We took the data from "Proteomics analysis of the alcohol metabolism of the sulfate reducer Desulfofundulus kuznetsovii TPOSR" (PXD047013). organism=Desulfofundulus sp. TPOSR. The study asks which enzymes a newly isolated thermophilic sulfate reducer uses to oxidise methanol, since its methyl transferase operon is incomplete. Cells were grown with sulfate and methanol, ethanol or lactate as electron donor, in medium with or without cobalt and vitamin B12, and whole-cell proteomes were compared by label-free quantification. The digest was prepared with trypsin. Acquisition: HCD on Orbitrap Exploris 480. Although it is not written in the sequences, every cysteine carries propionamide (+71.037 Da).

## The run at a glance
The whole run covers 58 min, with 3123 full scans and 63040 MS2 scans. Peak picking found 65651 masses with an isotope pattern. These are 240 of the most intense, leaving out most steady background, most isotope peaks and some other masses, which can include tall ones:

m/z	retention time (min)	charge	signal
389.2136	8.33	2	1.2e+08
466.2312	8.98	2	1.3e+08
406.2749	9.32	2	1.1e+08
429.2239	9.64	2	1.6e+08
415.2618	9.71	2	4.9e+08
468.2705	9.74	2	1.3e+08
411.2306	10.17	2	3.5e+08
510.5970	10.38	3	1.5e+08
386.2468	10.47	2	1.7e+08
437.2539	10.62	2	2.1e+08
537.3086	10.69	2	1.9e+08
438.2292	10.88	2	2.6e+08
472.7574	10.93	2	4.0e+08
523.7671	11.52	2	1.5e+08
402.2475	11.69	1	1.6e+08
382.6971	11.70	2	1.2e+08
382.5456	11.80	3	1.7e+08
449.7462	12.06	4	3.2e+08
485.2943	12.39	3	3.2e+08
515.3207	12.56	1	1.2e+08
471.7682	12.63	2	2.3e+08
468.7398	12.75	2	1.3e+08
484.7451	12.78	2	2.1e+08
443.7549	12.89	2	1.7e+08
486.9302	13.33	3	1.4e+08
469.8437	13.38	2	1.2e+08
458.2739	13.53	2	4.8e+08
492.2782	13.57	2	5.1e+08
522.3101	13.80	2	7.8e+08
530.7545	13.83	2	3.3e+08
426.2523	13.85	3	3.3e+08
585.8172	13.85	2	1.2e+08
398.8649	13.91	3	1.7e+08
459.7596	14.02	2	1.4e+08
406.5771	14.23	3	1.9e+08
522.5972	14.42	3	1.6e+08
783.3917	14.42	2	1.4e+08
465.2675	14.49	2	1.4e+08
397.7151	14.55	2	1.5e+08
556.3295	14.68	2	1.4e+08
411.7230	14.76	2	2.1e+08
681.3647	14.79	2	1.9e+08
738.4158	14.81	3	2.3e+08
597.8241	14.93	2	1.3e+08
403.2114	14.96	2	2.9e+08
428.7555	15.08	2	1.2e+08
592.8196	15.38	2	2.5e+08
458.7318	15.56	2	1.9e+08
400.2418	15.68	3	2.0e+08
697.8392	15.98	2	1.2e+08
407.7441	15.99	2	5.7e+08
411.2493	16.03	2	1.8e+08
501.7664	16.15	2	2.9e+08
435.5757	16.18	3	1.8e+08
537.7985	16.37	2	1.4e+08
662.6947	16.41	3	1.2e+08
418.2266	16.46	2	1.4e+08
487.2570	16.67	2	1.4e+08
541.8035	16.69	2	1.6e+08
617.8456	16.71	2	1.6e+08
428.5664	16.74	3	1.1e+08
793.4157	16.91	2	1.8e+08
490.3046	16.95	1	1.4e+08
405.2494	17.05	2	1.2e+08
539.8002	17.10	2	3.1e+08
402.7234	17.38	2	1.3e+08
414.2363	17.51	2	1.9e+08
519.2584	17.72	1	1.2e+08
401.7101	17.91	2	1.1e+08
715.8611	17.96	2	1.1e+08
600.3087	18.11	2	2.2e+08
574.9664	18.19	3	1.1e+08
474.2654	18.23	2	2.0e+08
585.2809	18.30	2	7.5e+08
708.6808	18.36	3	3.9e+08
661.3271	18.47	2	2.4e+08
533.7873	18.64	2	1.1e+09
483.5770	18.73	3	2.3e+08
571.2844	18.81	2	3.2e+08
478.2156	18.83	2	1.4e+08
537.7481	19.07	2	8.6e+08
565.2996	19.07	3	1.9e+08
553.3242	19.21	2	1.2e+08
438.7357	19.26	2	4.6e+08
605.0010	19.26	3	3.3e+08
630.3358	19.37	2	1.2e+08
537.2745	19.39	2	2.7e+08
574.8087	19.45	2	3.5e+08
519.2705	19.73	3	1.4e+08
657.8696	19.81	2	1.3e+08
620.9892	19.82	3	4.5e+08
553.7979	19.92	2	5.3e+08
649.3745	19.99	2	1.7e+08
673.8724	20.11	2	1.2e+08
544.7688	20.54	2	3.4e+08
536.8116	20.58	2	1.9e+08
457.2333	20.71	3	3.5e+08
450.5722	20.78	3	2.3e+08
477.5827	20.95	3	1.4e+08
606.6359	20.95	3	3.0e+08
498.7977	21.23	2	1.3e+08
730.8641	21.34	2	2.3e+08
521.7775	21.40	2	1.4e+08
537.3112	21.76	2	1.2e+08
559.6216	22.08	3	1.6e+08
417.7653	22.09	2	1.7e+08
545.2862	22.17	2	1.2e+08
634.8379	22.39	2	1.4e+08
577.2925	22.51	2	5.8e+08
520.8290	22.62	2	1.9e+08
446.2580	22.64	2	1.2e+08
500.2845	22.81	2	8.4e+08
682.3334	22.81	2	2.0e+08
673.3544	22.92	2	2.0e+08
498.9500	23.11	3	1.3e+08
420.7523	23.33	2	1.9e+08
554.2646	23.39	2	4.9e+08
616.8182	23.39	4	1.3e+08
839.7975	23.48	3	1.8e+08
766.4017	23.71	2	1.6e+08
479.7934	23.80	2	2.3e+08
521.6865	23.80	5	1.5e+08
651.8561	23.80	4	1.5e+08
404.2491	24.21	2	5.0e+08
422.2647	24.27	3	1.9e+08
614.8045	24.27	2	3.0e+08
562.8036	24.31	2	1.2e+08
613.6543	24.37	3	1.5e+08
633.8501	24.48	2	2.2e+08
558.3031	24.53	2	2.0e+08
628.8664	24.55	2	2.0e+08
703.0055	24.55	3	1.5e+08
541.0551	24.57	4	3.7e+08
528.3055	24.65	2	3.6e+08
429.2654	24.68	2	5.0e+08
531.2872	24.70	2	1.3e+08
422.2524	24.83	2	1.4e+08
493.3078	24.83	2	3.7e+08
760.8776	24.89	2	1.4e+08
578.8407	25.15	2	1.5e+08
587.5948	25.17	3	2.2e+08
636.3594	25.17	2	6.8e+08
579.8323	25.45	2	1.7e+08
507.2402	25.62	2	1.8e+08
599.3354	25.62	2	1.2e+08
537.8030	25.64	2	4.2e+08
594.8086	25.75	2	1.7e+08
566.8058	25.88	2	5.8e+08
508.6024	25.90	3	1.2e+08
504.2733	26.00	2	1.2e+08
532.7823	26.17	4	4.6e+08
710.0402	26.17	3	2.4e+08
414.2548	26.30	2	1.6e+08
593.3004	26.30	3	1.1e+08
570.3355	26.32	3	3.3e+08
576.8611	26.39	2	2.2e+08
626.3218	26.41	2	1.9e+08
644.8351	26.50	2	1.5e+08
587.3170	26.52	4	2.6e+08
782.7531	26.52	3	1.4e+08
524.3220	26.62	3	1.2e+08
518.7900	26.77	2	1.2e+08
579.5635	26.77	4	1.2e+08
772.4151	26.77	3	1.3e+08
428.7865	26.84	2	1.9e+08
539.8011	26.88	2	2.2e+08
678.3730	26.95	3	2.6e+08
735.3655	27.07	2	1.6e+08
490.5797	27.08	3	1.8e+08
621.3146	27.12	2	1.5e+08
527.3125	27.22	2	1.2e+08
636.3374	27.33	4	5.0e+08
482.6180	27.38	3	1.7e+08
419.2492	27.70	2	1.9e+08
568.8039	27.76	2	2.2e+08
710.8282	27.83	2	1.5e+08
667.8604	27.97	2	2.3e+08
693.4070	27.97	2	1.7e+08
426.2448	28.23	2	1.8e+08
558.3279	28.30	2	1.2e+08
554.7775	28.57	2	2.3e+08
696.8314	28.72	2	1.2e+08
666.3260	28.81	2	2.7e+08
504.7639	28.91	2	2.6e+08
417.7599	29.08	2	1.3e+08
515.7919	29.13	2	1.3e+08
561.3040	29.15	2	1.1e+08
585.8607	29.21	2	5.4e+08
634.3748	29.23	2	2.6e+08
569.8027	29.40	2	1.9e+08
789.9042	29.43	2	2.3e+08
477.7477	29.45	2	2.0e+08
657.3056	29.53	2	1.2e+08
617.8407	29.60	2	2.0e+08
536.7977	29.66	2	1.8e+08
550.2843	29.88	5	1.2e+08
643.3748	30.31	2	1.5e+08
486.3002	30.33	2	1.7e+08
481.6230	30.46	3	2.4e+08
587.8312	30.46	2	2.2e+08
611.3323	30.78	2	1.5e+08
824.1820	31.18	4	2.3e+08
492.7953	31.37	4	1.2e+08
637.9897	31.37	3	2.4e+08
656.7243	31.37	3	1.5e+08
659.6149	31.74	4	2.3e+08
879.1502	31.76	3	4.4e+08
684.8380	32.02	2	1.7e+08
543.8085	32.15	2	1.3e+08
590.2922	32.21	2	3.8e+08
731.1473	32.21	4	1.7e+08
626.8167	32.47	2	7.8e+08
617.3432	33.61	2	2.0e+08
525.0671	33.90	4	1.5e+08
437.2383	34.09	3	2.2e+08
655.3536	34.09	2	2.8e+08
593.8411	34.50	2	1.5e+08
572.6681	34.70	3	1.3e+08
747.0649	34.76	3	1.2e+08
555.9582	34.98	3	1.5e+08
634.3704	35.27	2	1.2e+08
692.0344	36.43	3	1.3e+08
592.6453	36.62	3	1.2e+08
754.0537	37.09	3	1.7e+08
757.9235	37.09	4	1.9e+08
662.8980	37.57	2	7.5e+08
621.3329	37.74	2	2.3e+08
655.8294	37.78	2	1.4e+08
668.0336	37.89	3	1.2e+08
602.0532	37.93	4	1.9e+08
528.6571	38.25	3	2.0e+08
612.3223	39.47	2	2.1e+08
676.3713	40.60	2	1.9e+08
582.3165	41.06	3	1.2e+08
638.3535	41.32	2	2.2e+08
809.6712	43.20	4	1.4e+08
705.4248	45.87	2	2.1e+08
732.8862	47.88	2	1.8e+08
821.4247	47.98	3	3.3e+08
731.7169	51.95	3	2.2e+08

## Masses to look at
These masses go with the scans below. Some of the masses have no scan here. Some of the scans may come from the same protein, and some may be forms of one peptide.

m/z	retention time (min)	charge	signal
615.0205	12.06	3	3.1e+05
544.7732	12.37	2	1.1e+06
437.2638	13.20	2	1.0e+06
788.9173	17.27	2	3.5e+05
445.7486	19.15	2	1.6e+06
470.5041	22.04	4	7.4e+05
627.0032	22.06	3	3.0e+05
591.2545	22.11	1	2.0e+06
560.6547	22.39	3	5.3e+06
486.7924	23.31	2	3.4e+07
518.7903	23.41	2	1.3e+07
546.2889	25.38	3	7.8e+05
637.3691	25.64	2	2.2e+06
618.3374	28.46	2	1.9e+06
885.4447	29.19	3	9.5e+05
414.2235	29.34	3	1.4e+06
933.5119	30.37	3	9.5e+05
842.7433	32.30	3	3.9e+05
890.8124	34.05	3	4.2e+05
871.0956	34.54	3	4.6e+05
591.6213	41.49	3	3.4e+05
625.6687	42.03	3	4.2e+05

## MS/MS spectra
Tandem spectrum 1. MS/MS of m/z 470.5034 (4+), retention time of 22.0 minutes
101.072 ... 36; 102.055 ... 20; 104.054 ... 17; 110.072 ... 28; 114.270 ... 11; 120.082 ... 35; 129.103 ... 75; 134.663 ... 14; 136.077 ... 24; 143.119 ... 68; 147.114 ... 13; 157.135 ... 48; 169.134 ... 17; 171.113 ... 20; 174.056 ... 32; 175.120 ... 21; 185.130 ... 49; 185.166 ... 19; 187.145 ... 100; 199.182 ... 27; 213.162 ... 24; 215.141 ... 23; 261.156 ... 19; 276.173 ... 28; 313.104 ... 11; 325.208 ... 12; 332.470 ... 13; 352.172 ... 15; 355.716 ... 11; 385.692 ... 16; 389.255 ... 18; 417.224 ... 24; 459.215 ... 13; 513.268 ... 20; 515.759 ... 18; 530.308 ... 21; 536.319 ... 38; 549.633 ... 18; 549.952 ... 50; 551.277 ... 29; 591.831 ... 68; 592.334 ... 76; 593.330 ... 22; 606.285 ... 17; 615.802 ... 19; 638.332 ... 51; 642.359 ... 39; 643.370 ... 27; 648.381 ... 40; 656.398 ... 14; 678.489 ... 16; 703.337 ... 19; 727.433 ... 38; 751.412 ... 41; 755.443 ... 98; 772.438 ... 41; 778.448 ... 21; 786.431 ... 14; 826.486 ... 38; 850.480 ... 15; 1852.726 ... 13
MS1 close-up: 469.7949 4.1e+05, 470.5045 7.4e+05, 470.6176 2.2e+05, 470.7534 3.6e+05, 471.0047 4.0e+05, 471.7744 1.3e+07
Fragment ions: {"imm. Q": 101.07, "imm. E": 102.06, "imm. H": 110.07, "imm. F": 120.08, "y1-H2O": 129.10, "y1": 147.11, "a2": 187.15, "b2": 215.14, "y2": 261.16, "y5²⁺": 325.21, "y3": 389.26, "b8²⁺": 459.22, "b9²⁺": 515.76, "y4": 536.32, "b10²⁺": 551.28, "b11²⁺": 615.80, "y6": 778.45}
Likeliest peptide: TLQHNHEGLAELFKNK 99%

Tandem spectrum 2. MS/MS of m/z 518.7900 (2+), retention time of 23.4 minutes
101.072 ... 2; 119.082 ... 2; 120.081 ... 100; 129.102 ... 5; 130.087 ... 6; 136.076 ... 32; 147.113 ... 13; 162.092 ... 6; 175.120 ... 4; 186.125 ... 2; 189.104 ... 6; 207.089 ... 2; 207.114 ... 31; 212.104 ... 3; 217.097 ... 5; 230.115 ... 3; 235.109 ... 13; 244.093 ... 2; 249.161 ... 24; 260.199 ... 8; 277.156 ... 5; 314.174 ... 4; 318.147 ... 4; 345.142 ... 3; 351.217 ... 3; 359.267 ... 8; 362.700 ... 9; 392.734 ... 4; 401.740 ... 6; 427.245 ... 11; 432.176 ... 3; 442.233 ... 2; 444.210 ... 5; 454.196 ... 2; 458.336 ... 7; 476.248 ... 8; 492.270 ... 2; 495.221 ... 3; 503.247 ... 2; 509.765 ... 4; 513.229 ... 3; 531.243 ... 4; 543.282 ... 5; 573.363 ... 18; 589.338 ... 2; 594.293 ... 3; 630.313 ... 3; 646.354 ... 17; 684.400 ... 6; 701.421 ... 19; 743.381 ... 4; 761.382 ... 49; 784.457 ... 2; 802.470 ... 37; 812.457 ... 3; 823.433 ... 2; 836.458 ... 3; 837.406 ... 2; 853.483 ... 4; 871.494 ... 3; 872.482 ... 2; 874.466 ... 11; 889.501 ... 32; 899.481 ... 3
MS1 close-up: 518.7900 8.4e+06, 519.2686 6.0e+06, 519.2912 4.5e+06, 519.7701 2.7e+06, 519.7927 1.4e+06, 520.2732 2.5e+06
Fragment ions: {"imm. Q": 101.07, "imm. F": 120.08, "y1-H2O": 129.10, "y1-NH3": 130.09, "y1": 147.11, "a2": 207.11, "int. TQ-H2O": 212.10, "b2-H2O": 217.10, "int. TQ": 230.12, "b2": 235.11, "int. QD": 244.09, "y2": 260.20, "int. DVV": 314.17, "b3-H2O": 318.15, "int. TQD": 345.14, "y6²⁺": 351.22, "y3": 359.27, "y7-H2O²⁺": 392.73, "y7²⁺": 401.74, "int. STQD": 432.18, "int. QDVV": 442.23, "int. TQDV": 444.21, "y4": 458.34, "y5": 573.36, "y6-NH3": 684.40, "y6": 701.42, "y7-H2O": 784.46, "y7": 802.47, "y8-H2O": 871.49, "y8-NH3": 872.48, "y8": 889.50}
Likeliest peptide: FSTQDVVIK 99%

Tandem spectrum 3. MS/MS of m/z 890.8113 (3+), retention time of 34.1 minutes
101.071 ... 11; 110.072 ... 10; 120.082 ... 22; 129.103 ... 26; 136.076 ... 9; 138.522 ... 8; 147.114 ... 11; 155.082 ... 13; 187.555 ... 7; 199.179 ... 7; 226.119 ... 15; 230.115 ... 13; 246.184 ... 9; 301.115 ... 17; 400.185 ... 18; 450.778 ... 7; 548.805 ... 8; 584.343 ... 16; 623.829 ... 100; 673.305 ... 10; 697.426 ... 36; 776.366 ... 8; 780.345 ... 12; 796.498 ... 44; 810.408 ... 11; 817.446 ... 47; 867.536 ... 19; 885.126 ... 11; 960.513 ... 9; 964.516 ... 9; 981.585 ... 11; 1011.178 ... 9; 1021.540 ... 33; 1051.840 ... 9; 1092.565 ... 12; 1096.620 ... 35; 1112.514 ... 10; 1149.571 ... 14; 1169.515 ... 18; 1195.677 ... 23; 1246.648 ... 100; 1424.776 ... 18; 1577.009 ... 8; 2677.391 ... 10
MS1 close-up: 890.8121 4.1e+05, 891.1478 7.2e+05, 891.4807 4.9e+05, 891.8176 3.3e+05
Fragment ions: {"imm. Q": 101.07, "imm. F": 120.08, "y1-H2O": 129.10, "y1": 147.11, "int. PG": 155.08, "b2-NH3": 226.12, "int. TQ": 230.12, "y2": 246.18, "int. AND": 301.12, "int. VAND": 400.19, "b10²⁺": 548.81, "b5": 584.34, "y13²⁺": 623.83, "b6": 697.43, "b7": 796.50, "y8": 817.45, "b8": 867.54, "prec-NH3³⁺": 885.13, "y9": 964.52, "b9": 981.59, "y10": 1021.54, "y11": 1092.57, "b10": 1096.62, "b11": 1195.68, "y13": 1246.65, "b13": 1424.78}
Likeliest peptide: KNLDLLVANDVTQPGAGFGADTNIVK 99%

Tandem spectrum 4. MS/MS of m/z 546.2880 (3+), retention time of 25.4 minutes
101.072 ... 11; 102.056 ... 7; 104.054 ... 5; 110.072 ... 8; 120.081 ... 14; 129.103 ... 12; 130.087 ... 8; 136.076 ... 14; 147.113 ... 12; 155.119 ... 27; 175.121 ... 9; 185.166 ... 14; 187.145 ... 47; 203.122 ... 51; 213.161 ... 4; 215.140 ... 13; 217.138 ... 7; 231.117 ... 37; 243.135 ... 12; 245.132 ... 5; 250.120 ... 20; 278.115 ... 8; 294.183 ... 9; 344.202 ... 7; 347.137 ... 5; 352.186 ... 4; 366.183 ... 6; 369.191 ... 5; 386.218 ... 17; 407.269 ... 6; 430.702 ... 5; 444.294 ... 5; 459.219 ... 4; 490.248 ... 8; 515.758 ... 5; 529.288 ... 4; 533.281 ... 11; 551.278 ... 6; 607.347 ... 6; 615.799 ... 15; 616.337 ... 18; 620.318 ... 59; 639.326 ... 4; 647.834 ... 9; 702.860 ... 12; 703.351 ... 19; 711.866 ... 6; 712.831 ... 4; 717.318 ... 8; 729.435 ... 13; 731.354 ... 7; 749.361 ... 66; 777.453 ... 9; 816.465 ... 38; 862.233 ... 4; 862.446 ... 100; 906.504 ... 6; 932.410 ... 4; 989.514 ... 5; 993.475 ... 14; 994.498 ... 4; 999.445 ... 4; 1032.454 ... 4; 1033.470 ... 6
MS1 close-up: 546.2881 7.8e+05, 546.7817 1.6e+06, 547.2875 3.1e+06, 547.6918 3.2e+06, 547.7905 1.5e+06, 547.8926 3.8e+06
Against scan 1, this peptide measures about 242.14 Da lighter. Shared peaks include scan 1's b2, b8²⁺, b9²⁺, b10²⁺, b11²⁺ and y1. Shifted by that mass: that scan's y4 to 294.18 (y2 here).
Fragment ions: {"imm. Q": 101.07, "imm. E": 102.06, "imm. H": 110.07, "imm. F": 120.08, "y1-H2O": 129.10, "y1-NH3": 130.09, "y1": 147.11, "a2": 187.15, "b2": 215.14, "y2": 294.18, "b6²⁺": 366.18, "y3": 407.27, "b7²⁺": 430.70, "b8²⁺": 459.22, "b9²⁺": 515.76, "b10²⁺": 551.28, "y5": 607.35, "b11²⁺": 615.80, "y11-NH3²⁺": 639.33, "y11²⁺": 647.83, "y12-H2O²⁺": 702.86, "y12-NH3²⁺": 703.35, "y12²⁺": 711.87, "b6": 731.35, "y7": 777.45, "y8": 906.50}
Likeliest peptide: TLQHNHEGLAELFK 99%

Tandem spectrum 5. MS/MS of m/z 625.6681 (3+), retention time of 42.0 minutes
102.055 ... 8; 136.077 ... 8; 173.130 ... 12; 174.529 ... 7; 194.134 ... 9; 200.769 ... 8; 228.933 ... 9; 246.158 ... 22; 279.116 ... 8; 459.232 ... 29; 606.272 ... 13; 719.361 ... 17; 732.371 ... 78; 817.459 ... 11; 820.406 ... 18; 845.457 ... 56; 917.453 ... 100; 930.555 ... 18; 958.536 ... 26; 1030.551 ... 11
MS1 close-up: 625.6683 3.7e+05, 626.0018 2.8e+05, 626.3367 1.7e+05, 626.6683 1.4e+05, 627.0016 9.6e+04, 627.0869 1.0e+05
Fragment ions: {"imm. E": 102.06, "y8²⁺": 459.23, "y7": 820.41, "b7": 845.46, "y8": 917.45, "a8": 930.56, "b8": 958.54, "y9": 1030.55}
Likeliest peptide: FILLSCPLPMVGEQTR 60%

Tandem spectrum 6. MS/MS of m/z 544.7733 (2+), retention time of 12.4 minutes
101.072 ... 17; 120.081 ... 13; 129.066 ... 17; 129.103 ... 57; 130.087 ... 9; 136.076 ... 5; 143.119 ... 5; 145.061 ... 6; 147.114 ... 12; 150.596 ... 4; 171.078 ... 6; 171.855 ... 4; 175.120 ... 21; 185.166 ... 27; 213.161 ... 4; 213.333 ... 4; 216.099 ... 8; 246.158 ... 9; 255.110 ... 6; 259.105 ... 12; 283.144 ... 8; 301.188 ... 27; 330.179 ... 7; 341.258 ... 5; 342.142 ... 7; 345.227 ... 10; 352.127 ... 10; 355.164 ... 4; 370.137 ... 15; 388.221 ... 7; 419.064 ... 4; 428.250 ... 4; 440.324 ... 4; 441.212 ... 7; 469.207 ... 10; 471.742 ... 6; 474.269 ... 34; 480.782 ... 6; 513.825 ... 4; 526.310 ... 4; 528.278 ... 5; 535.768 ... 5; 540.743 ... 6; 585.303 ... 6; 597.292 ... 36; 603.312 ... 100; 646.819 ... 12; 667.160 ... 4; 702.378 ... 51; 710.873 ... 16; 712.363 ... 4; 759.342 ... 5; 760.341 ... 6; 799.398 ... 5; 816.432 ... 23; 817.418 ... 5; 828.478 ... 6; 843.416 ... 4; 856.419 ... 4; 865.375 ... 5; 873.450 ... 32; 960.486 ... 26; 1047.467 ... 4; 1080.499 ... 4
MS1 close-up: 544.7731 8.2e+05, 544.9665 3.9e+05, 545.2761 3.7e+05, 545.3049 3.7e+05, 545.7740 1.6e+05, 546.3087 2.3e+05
Fragment ions: {"a2": 101.07, "b2": 129.07, "int. SG": 145.06, "y1": 175.12, "b3": 216.10, "y2": 246.16, "b4-H2O": 255.11, "int. SGN": 259.11, "y3": 345.23, "b5-NH3": 370.14, "b6-NH3": 469.21, "y9-H2O²⁺": 471.74, "y4": 474.27, "prec-H2O²⁺": 535.77, "y5-H2O": 585.30, "y5": 603.31, "y6": 702.38, "y7-NH3": 799.40, "y7": 816.43, "y8-NH3": 856.42, "y8": 873.45, "y9": 960.49}
Likeliest peptide: GASGNVEEVAR 99%

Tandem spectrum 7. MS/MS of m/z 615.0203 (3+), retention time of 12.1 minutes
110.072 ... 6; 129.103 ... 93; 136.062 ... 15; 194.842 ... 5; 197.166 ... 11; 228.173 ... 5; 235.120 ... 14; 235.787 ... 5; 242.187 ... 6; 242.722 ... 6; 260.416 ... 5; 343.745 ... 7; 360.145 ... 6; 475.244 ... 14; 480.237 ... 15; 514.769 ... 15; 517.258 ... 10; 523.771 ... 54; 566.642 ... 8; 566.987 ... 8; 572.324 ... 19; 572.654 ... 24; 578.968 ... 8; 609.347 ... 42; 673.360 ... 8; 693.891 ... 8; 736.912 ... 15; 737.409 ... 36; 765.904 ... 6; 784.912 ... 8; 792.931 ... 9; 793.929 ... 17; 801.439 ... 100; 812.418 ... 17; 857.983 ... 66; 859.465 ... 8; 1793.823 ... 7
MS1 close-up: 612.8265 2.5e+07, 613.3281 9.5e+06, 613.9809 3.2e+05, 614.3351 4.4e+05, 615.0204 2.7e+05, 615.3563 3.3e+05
Fragment ions: none made
Likeliest peptide: none found

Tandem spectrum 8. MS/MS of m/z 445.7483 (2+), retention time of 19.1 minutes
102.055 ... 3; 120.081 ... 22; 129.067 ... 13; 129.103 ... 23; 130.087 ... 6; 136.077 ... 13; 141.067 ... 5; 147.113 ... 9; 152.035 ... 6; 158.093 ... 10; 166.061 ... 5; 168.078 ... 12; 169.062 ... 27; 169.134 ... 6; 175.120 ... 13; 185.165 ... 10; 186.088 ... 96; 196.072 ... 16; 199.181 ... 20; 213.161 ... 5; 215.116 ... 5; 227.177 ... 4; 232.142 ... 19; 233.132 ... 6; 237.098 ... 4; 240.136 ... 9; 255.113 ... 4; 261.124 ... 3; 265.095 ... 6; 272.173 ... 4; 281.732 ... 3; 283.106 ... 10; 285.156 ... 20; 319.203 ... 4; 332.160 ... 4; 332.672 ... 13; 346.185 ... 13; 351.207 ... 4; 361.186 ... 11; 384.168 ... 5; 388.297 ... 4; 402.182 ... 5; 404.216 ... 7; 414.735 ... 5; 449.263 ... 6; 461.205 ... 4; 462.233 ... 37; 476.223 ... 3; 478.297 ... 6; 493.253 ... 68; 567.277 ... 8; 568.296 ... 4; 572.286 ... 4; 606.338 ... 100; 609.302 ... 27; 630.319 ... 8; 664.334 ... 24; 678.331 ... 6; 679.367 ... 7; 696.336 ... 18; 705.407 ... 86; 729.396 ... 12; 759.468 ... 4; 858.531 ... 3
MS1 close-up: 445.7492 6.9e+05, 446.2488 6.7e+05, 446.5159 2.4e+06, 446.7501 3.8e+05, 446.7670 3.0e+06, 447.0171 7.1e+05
Fragment ions: {"imm. F": 120.08, "a2": 158.09, "b2-H2O": 168.08, "b2-NH3": 169.06, "y1": 175.12, "int. VL-CO": 185.17, "b2": 186.09, "int. VL": 213.16, "y2-NH3": 215.12, "y2": 232.14, "b3": 285.16, "y3": 346.19, "y4-NH3": 476.22, "y4": 493.25, "y5": 606.34, "y6": 705.41}
Likeliest peptide: GQVLFNGR 99%

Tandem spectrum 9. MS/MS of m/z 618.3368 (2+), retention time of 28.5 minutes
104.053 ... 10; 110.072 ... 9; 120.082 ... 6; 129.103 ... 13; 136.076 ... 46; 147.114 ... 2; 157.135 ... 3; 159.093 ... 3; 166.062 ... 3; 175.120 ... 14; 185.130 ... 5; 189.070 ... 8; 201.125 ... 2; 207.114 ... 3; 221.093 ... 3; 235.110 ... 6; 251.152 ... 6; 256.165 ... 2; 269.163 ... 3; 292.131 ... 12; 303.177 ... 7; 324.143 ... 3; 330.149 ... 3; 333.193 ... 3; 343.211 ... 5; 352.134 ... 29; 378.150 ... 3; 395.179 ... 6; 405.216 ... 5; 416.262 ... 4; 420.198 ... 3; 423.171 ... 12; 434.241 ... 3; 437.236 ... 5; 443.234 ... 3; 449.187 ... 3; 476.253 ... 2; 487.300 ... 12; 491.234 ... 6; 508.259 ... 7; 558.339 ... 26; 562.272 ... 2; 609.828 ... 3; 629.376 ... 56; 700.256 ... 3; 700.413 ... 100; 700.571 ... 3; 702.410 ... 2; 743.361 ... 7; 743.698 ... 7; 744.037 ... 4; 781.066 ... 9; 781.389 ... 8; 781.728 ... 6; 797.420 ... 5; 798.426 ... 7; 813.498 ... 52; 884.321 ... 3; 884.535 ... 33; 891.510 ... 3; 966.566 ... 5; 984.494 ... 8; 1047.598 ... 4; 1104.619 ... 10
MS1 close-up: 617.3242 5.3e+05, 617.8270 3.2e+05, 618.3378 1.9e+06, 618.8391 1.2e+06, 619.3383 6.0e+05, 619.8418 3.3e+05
Fragment ions: {"imm. M": 104.05, "imm. Y": 136.08, "int. AL-CO": 157.14, "y1": 175.12, "int. AL": 185.13, "b2": 189.07, "int. YA-CO": 207.11, "int. GY": 221.09, "int. YA": 235.11, "int. ALA": 256.17, "int. GYA": 292.13, "y2": 303.18, "a3": 324.14, "b3": 352.13, "a4": 395.18, "int. GYAL": 405.22, "y3": 416.26, "b4": 423.17, "y4": 487.30, "y5": 558.34, "y6": 629.38, "y7": 700.41, "y8": 813.50, "y9": 884.54, "y10": 1047.60, "y11": 1104.62}
Likeliest peptide: MGYALAAAAIQR 99%

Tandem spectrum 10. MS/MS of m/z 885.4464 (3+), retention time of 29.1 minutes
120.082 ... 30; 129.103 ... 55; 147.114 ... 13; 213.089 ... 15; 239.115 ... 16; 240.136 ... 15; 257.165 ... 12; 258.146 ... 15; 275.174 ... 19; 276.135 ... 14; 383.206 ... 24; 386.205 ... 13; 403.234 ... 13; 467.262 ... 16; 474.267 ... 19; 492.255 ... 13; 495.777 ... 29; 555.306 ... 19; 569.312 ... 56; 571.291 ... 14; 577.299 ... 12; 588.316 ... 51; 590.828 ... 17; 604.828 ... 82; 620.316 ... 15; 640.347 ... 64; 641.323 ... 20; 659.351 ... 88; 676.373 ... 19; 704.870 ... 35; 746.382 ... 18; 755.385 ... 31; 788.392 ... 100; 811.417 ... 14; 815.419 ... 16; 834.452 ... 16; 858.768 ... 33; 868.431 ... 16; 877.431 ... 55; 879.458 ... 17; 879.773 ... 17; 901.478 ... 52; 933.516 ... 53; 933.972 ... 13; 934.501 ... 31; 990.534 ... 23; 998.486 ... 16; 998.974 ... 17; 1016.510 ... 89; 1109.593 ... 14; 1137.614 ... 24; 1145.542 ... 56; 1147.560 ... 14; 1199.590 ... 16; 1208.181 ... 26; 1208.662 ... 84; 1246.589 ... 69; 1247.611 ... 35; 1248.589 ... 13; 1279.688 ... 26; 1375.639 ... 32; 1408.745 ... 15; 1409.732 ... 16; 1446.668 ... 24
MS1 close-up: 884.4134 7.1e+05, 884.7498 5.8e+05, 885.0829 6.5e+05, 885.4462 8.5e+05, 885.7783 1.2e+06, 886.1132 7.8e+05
Fragment ions: {"imm. F": 120.08, "y1-H2O": 129.10, "y1": 147.11, "b2-H2O": 240.14, "b2": 258.15, "y2": 275.17, "int. GFA": 276.14, "y3-NH3": 386.21, "y3": 403.23, "b8²⁺": 467.26, "y4": 474.27, "b4": 492.26, "b9²⁺": 495.78, "b10²⁺": 569.31, "y5-NH3": 571.29, "y5": 588.32, "b11²⁺": 604.83, "b5": 620.32, "b12²⁺": 640.35, "y6": 659.35, "b13²⁺": 704.87, "b14-H2O²⁺": 746.38, "b14²⁺": 755.39, "y7": 788.39, "b15-NH3²⁺": 811.42, "b7": 834.45, "b16-H2O²⁺": 868.43, "b16²⁺": 877.43, "prec-H2O³⁺": 879.46, "prec-NH3³⁺": 879.77, "y8": 901.48, "b8": 933.52, "b17²⁺": 933.97, "b9": 990.53, "b18²⁺": 998.49, "y9": 1016.51, "b10": 1137.61, "y10": 1145.54, "b11": 1208.66, "y11": 1246.59, "b12": 1279.69, "y12": 1375.64, "b13": 1408.75, "y13": 1446.67}
Likeliest peptide: KEPHQTLVGFAAETEDLEANAQQK 99%

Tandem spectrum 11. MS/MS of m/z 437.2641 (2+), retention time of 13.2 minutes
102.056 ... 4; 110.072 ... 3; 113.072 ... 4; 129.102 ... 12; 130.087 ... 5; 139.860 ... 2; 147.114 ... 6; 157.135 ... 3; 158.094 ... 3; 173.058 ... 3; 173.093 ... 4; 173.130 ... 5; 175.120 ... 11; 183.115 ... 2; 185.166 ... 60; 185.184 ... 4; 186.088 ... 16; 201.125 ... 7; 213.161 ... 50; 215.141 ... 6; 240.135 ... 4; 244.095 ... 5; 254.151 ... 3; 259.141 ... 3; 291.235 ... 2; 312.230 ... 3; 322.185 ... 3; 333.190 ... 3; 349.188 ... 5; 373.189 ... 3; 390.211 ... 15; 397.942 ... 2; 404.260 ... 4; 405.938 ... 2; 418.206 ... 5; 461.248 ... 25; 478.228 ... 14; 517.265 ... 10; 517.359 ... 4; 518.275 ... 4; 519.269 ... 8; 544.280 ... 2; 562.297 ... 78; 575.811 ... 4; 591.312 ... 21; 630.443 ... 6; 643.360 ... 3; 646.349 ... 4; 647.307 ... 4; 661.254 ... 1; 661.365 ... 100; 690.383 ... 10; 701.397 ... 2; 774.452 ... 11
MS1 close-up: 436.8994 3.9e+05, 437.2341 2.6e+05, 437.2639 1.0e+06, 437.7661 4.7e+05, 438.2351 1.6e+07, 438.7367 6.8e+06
Fragment ions: {"y1-NH3": 158.09, "int. TA": 173.09, "int. VT-CO": 173.13, "y1": 175.12, "int. VT-H2O": 183.12, "a2": 185.17, "int. AGG": 186.09, "int. VT": 201.13, "b2": 213.16, "y2-NH3": 259.14, "b3": 312.23, "y7-H2O²⁺": 322.19, "y3": 333.19, "y4-NH3": 373.19, "y4": 390.21, "y5": 461.25, "y6": 562.30, "y7-H2O": 643.36, "y7": 661.37, "y8": 774.45}
Likeliest peptide: VLVTAGGTR 99%

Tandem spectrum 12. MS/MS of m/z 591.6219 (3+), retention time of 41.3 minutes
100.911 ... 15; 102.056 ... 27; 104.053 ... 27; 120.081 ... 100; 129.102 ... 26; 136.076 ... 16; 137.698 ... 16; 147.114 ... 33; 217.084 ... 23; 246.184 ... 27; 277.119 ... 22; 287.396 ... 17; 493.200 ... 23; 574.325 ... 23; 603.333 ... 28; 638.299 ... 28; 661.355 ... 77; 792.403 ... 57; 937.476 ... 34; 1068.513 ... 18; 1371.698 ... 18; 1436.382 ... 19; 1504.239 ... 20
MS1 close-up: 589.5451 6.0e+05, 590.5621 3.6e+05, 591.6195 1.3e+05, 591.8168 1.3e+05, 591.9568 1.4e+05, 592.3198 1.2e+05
Fragment ions: {"imm. E": 102.06, "imm. M": 104.05, "imm. F": 120.08, "y1-H2O": 129.10, "y1": 147.11, "b2": 217.08, "int. EF": 277.12, "b4": 493.20, "y5": 574.33, "y6": 661.36, "y7": 792.40, "y9": 1068.51}
Likeliest peptide: SEEFVIFEMSGQEIK 99%

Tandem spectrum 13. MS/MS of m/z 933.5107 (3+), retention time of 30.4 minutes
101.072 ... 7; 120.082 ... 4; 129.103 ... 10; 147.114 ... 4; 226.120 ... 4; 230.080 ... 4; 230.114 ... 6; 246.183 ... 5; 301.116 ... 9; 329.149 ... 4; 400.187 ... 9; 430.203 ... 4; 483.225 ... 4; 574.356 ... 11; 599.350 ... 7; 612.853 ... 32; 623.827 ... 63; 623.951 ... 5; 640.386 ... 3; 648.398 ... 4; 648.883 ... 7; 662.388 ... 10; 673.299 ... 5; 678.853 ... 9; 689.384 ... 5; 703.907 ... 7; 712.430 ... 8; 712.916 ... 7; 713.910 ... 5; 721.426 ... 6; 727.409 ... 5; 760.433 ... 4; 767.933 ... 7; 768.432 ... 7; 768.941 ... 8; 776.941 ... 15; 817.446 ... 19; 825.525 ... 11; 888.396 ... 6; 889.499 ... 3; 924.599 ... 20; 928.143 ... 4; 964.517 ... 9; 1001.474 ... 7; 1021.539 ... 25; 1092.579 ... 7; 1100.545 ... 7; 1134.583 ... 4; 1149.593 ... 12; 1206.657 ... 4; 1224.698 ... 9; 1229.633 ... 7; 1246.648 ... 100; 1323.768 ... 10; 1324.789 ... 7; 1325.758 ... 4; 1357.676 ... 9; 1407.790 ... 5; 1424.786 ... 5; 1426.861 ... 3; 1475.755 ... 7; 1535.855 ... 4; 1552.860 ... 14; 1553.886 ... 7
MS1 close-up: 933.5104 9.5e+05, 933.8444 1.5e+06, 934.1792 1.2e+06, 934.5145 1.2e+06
Compared with scan 3, this peptide measures about 128.10 Da heavier. The peaks in common include scan 3's y1, y2, y8, y9, y10, y11, y13 and y13²⁺. Shifted by that mass, divided by the ion's charge: scan 3's b5 to 712.43 (b6 here), b6 to 825.53 (b7 here), b7 to 924.60 (b8 here), b10 to 1224.70 (b11 here), b10²⁺ to 612.85 (b11²⁺ here).
Fragment ions: {"imm. Q": 101.07, "imm. F": 120.08, "b2²⁺": 129.10, "y1": 147.11, "int. QP": 226.12, "int. ND": 230.08, "int. TQ": 230.11, "y2": 246.18, "int. AND": 301.12, "int. NDV": 329.15, "int. VAND": 400.19, "y5": 574.36, "b5": 599.35, "b11²⁺": 612.85, "y13²⁺": 623.83, "b12²⁺": 662.39, "y14-H2O²⁺": 678.85, "y6": 689.38, "b13-H2O²⁺": 703.91, "b6": 712.43, "b13²⁺": 712.92, "y7": 760.43, "b14-H2O²⁺": 767.93, "b14-NH3²⁺": 768.43, "b14²⁺": 776.94, "y8": 817.45, "b7": 825.53, "b17²⁺": 889.50, "b8": 924.60, "y9": 964.52, "y10": 1021.54, "y11": 1092.58, "y12": 1149.59, "b11": 1224.70, "y13-NH3": 1229.63, "y13": 1246.65, "b12": 1323.77, "y14-NH3": 1357.68, "b13-NH3": 1407.79, "y15": 1475.76, "b14-NH3": 1535.86, "b14": 1552.86}
Likeliest peptide: KKNLDLLVANDVTQPGAGFGADTNIVK 99%

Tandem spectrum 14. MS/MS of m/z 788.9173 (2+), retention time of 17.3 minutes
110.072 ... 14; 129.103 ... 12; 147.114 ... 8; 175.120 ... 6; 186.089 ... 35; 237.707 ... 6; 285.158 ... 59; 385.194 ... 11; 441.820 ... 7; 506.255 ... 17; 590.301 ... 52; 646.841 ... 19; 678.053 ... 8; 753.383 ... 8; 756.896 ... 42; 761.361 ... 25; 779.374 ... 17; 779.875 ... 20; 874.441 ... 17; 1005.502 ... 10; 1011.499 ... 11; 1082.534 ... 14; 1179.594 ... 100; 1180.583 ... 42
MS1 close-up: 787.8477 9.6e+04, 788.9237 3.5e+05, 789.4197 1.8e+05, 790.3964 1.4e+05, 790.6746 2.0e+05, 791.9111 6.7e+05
Fragment ions: {"imm. H": 110.07, "y1": 175.12, "b2": 186.09, "b3": 285.16, "y9²⁺": 506.26, "y11²⁺": 590.30, "y12²⁺": 646.84, "y7": 761.36, "y8": 874.44, "y9": 1011.50, "y10": 1082.53, "y11": 1179.59}
Likeliest peptide: ANVLPAHLSGGEQQR 99%

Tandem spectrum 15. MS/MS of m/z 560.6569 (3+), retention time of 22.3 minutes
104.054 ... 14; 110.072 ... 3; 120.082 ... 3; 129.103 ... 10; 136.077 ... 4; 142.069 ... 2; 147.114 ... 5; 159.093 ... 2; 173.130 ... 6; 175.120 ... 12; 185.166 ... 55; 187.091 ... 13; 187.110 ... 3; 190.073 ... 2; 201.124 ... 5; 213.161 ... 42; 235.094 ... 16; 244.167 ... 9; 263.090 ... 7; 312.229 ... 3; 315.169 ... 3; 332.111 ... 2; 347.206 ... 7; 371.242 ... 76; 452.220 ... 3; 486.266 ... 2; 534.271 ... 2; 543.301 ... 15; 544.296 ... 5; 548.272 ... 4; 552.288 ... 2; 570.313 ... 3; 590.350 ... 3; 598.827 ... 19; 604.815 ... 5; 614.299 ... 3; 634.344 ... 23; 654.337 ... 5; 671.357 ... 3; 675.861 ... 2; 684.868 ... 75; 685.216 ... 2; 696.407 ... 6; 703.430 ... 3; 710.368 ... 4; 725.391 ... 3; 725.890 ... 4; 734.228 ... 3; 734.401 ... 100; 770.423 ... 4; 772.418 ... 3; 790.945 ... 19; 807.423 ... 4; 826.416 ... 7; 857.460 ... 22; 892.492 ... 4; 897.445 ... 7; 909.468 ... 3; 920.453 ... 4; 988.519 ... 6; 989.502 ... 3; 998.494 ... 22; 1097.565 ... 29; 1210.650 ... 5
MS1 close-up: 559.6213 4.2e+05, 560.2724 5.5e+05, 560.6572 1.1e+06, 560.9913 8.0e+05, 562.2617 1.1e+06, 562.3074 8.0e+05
Compared with scan 11, the neutral mass is about 806.44 Da heavier. Shared peaks include that scan's b2, b3 and y1.
Fragment ions: {"int. VT-CO": 173.13, "y1": 175.12, "a2": 185.17, "int. VT": 201.12, "b2": 213.16, "b3": 312.23, "y3": 371.24, "y4": 486.27, "y10²⁺": 570.31, "y11²⁺": 598.83, "y12²⁺": 634.34, "y13-H2O²⁺": 675.86, "y13²⁺": 684.87, "y6": 696.41, "y14-H2O²⁺": 725.39, "y14-NH3²⁺": 725.89, "y14²⁺": 734.40, "y15²⁺": 790.95}
Likeliest peptide: VLVTAGGTREPLDPVR 99%

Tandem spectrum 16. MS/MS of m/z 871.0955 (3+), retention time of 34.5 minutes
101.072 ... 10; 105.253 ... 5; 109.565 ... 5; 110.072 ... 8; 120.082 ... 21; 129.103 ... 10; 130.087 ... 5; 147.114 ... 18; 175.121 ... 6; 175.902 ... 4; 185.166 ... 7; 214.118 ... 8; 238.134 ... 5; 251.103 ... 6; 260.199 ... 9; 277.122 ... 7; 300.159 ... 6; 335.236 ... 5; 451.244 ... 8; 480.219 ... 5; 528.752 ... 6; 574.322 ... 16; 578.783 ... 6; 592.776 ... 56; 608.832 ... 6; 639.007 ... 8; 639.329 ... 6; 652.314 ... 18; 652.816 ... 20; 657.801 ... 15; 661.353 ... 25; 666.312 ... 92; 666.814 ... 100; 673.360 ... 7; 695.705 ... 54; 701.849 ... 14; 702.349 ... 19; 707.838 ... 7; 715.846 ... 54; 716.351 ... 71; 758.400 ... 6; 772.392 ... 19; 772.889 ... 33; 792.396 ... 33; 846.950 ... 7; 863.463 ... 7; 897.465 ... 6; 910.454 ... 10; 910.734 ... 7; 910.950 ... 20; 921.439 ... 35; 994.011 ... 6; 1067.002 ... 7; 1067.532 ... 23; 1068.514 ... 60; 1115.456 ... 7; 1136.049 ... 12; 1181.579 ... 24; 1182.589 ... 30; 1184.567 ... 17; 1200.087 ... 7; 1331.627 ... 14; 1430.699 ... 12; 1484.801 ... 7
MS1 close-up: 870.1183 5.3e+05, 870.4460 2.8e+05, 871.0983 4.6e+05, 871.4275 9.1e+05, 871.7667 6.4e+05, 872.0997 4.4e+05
Against scan 12, this peptide measures about 838.42 Da heavier. Shared peaks include scan 12's y1, y5, y6, y7 and y9. Moved by the same mass: that scan's b4 to 1331.63 (b11 here).
Fragment ions: {"imm. Q": 101.07, "imm. H": 110.07, "imm. F": 120.08, "y1-H2O": 129.10, "y1-NH3": 130.09, "y1": 147.11, "b2": 214.12, "y2": 260.20, "y5": 574.32, "b10²⁺": 592.78, "b11-NH3²⁺": 657.80, "y6": 661.35, "b11²⁺": 666.31, "b11²⁺ 13C": 666.81, "b12²⁺": 715.85, "b12²⁺ 13C": 716.35, "b13²⁺": 772.39, "b13²⁺ 13C": 772.89, "y7": 792.40, "b15²⁺": 910.45, "b15²⁺ 13C": 910.95, "y8": 921.44, "y9": 1068.51, "y10": 1181.58, "y10 13C": 1182.59, "b10": 1184.57, "b11": 1331.63, "b12": 1430.70}
Likeliest peptide: VNQHFGRSEEFVIFEMSGQEIK 99%

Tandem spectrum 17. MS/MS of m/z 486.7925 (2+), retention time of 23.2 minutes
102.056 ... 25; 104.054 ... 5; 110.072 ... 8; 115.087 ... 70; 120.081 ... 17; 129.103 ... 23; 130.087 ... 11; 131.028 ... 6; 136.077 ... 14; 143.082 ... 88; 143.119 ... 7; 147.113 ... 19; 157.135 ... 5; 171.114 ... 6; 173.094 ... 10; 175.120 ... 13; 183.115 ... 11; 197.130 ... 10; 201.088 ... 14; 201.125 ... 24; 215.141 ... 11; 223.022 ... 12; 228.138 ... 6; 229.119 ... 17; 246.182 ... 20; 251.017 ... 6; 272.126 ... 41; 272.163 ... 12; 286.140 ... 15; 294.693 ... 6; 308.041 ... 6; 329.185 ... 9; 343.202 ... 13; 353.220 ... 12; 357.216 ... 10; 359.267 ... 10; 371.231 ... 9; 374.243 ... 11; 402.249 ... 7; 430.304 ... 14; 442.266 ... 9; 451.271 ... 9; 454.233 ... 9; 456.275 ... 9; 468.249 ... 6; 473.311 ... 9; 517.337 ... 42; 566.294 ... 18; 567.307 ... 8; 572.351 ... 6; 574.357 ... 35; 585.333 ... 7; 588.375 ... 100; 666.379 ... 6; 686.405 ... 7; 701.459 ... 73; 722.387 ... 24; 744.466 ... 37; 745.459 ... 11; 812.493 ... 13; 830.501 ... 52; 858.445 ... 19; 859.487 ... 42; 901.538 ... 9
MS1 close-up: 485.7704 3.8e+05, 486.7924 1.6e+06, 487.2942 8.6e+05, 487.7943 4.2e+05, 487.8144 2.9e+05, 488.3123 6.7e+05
Fragment ions: {"imm. E": 102.06, "a2": 115.09, "y1-H2O": 129.10, "y1-NH3": 130.09, "b2": 143.08, "y1": 147.11, "int. AE-CO": 173.09, "int. AE": 201.09, "y2": 246.18, "b3": 272.13, "int. LAS": 272.16, "y6²⁺": 294.69, "y3": 359.27, "int. SALV": 371.23, "y4": 430.30, "y9-H2O²⁺": 442.27, "y9²⁺": 451.27, "y5": 517.34, "y6": 588.38, "y7": 701.46, "y8-H2O": 812.49, "y8": 830.50, "y9": 901.54}
Likeliest peptide: AAELASALVK 99%

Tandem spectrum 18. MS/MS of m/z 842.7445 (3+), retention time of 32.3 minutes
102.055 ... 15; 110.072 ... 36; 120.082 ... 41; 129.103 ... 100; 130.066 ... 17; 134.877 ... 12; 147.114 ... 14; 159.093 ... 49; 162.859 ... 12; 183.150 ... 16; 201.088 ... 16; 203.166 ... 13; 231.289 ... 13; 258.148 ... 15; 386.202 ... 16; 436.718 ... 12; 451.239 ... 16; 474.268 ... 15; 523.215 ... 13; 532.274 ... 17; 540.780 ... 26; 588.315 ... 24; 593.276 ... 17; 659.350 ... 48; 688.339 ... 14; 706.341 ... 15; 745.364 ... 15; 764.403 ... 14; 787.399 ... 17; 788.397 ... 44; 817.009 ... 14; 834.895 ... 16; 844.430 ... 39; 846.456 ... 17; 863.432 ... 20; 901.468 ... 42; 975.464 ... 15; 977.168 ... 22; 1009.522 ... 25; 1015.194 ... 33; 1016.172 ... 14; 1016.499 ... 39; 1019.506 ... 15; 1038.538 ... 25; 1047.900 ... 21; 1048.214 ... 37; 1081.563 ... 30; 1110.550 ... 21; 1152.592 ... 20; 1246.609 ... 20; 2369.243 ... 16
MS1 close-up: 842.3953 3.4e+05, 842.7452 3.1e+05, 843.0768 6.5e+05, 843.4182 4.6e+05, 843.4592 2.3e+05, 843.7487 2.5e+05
Against scan 10, this peptide measures about 128.11 Da lighter. Recurring here: that scan's y1, y4, y5, y6, y7, y8, y9 and y11. Shifted by that mass, divided by the ion's charge: that scan's b7 to 706.34 (b6 here), b10 to 1009.52 (b9 here), b11²⁺ to 540.78 (b10²⁺ here).
Fragment ions: {"a1": 102.06, "imm. H": 110.07, "imm. F": 120.08, "y1-H2O": 129.10, "y1": 147.11, "int. AE": 201.09, "y2-NH3": 258.15, "y3-NH3": 386.20, "y8²⁺": 451.24, "y4": 474.27, "b10-NH3²⁺": 532.27, "b10²⁺": 540.78, "y5": 588.32, "b5": 593.28, "y6": 659.35, "b6-H2O": 688.34, "b6": 706.34, "b7-H2O": 787.40, "y7": 788.40, "b8-H2O": 844.43, "y8": 901.47, "b9": 1009.52, "y9": 1016.50, "y11": 1246.61}
Likeliest peptide: EPHQTLVGFAAETEDLEANAQQK 99%

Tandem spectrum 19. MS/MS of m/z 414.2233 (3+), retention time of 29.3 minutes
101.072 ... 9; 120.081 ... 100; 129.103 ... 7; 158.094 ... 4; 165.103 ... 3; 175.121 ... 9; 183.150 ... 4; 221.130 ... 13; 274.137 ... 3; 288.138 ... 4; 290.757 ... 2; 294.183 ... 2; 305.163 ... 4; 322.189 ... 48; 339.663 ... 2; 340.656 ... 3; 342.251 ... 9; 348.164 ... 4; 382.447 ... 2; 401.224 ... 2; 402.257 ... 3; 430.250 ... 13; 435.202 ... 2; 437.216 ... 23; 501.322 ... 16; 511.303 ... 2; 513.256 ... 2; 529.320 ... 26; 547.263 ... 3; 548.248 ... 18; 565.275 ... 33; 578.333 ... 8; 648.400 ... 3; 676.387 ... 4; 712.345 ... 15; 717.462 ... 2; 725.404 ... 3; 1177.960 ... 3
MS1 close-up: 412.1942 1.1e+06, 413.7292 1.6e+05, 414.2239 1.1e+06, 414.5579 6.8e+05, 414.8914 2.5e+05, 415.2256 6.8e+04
Fragment ions: {"imm. Q": 101.07, "imm. F": 120.08, "y1-NH3": 158.09, "y1": 175.12, "y4-H2O²⁺": 274.14, "int. GMV": 288.14, "y2-NH3": 305.16, "y2": 322.19, "y5-NH3²⁺": 348.16, "int. IGMV": 401.22, "a4": 402.26, "b4": 430.25, "y3": 437.22, "a5": 501.32, "b5-H2O": 511.30, "b5": 529.32, "y4-H2O": 547.26, "y4-NH3": 548.25, "y4": 565.28, "b6": 676.39, "y5": 712.35}
Likeliest peptide: KIGMVFQDFR 99%

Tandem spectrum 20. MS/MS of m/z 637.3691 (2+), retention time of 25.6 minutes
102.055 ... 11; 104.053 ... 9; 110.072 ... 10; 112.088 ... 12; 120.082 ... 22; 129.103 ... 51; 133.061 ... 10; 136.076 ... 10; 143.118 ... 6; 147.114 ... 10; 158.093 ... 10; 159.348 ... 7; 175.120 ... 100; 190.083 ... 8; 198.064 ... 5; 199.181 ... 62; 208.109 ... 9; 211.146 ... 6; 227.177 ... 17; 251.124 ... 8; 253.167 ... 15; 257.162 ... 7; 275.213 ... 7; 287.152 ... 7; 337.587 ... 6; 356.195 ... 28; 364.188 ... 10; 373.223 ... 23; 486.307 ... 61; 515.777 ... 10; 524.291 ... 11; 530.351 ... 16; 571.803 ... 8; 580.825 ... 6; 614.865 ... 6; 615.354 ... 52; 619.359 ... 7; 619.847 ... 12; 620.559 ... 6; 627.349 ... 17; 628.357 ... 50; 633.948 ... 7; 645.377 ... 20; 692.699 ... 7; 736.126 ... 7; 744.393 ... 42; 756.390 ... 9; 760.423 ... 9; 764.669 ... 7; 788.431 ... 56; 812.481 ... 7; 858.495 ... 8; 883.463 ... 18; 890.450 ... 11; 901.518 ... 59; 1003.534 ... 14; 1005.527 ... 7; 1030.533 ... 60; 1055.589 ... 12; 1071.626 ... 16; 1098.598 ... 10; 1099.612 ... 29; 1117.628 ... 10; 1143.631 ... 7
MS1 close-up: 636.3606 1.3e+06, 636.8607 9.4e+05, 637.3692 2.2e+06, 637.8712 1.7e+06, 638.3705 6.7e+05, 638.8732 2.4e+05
Fragment ions: {"imm. E": 102.06, "imm. R-NH3": 112.09, "imm. F": 120.08, "y1-NH3": 158.09, "y1": 175.12, "a2": 199.18, "int. LP": 211.15, "b2": 227.18, "y3-NH3": 356.20, "y6-NH3²⁺": 364.19, "y3": 373.22, "y4": 486.31, "y8-NH3²⁺": 515.78, "y8²⁺": 524.29, "b4": 530.35, "y9²⁺": 580.83, "y5": 615.35, "prec-H2O²⁺": 628.36, "y6": 744.39, "b6": 788.43, "y7-NH3": 883.46, "b7": 901.52, "y8-NH3": 1030.53, "a9": 1071.63, "b9": 1099.61, "y9-NH3": 1143.63}
Likeliest peptide: LIFREELPTR 99%

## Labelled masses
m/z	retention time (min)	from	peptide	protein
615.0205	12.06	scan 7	unassigned	-
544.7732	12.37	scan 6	GASGNVEEVAR	Predicted Fe-Mo cluster-binding protein, NifX family (A0A1M6I8T3)
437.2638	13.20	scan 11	VLVTAGGTR	coaBC
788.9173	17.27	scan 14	ANVLPAHLSGGEQQR	ftsE
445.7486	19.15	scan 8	GQVLFNGR	ftsE
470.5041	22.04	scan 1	TLQHNHEGLAELFKNK	Predicted Fe-Mo cluster-binding protein, NifX family (A0A1M6I8T3)
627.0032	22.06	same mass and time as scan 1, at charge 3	TLQHNHEGLAELFKNK	Predicted Fe-Mo cluster-binding protein, NifX family (A0A1M6I8T3)
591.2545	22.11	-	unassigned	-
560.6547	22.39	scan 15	VLVTAGGTREPLDPVR	coaBC
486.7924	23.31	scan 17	AAELASALVK	coaBC
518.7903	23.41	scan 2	FSTQDVVIK	coaBC
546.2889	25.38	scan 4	TLQHNHEGLAELFK	Predicted Fe-Mo cluster-binding protein, NifX family (A0A1M6I8T3)
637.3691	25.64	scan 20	LIFREELPTR	ftsE
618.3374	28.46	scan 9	MGYALAAAAIQR	coaBC
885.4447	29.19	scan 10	KEPHQTLVGFAAETEDLEANAQQK	coaBC
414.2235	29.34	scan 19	KIGMVFQDFR	ftsE
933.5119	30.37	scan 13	KKNLDLLVANDVTQPGAGFGADTNIVK	coaBC
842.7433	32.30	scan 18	EPHQTLVGFAAETEDLEANAQQK	coaBC
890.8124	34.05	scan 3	KNLDLLVANDVTQPGAGFGADTNIVK	coaBC
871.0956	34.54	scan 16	VNQHFGRSEEFVIFEMSGQEIK	Predicted Fe-Mo cluster-binding protein, NifX family (A0A1M6I8T3)
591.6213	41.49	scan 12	SEEFVIFEMSGQEIK	Predicted Fe-Mo cluster-binding protein, NifX family (A0A1M6I8T3)
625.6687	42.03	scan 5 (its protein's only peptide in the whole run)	FILLSCPLPMVGEQTR (uncertain)	site-specific DNA-methyltransferase (adenine-specific) (A0A1M6MB07), if the peptide is right (rests on one peptide)

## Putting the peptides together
- Scans 1, 4, 6, 12 and 16: 5 peptides of Predicted Fe-Mo cluster-binding protein, NifX family (SAMN02745219_02248, A0A1M6I8T3, Desulfofundulus thermosubterraneus). These scans cover residues 12-33, 42-57 and 85-95 of its 126 residues.
- Scans 2, 3, 9, 10, 11, 13, 15, 17 and 18: 9 peptides of Coenzyme A biosynthesis bifunctional protein CoaBC (coaBC, A0A1M6BQP6, Desulfofundulus thermosubterraneus). These scans cover residues 20-29, 190-205, 215-226, 264-272, 314-337 and 340-366 of its 402 residues.
- Scans 8, 14, 19 and 20: 4 peptides of Cell division ATP-binding protein FtsE (ftsE, A0A1M6C234, Desulfofundulus thermosubterraneus). These scans cover residues 47-64, 80-89 and 131-145 of its 228 residues.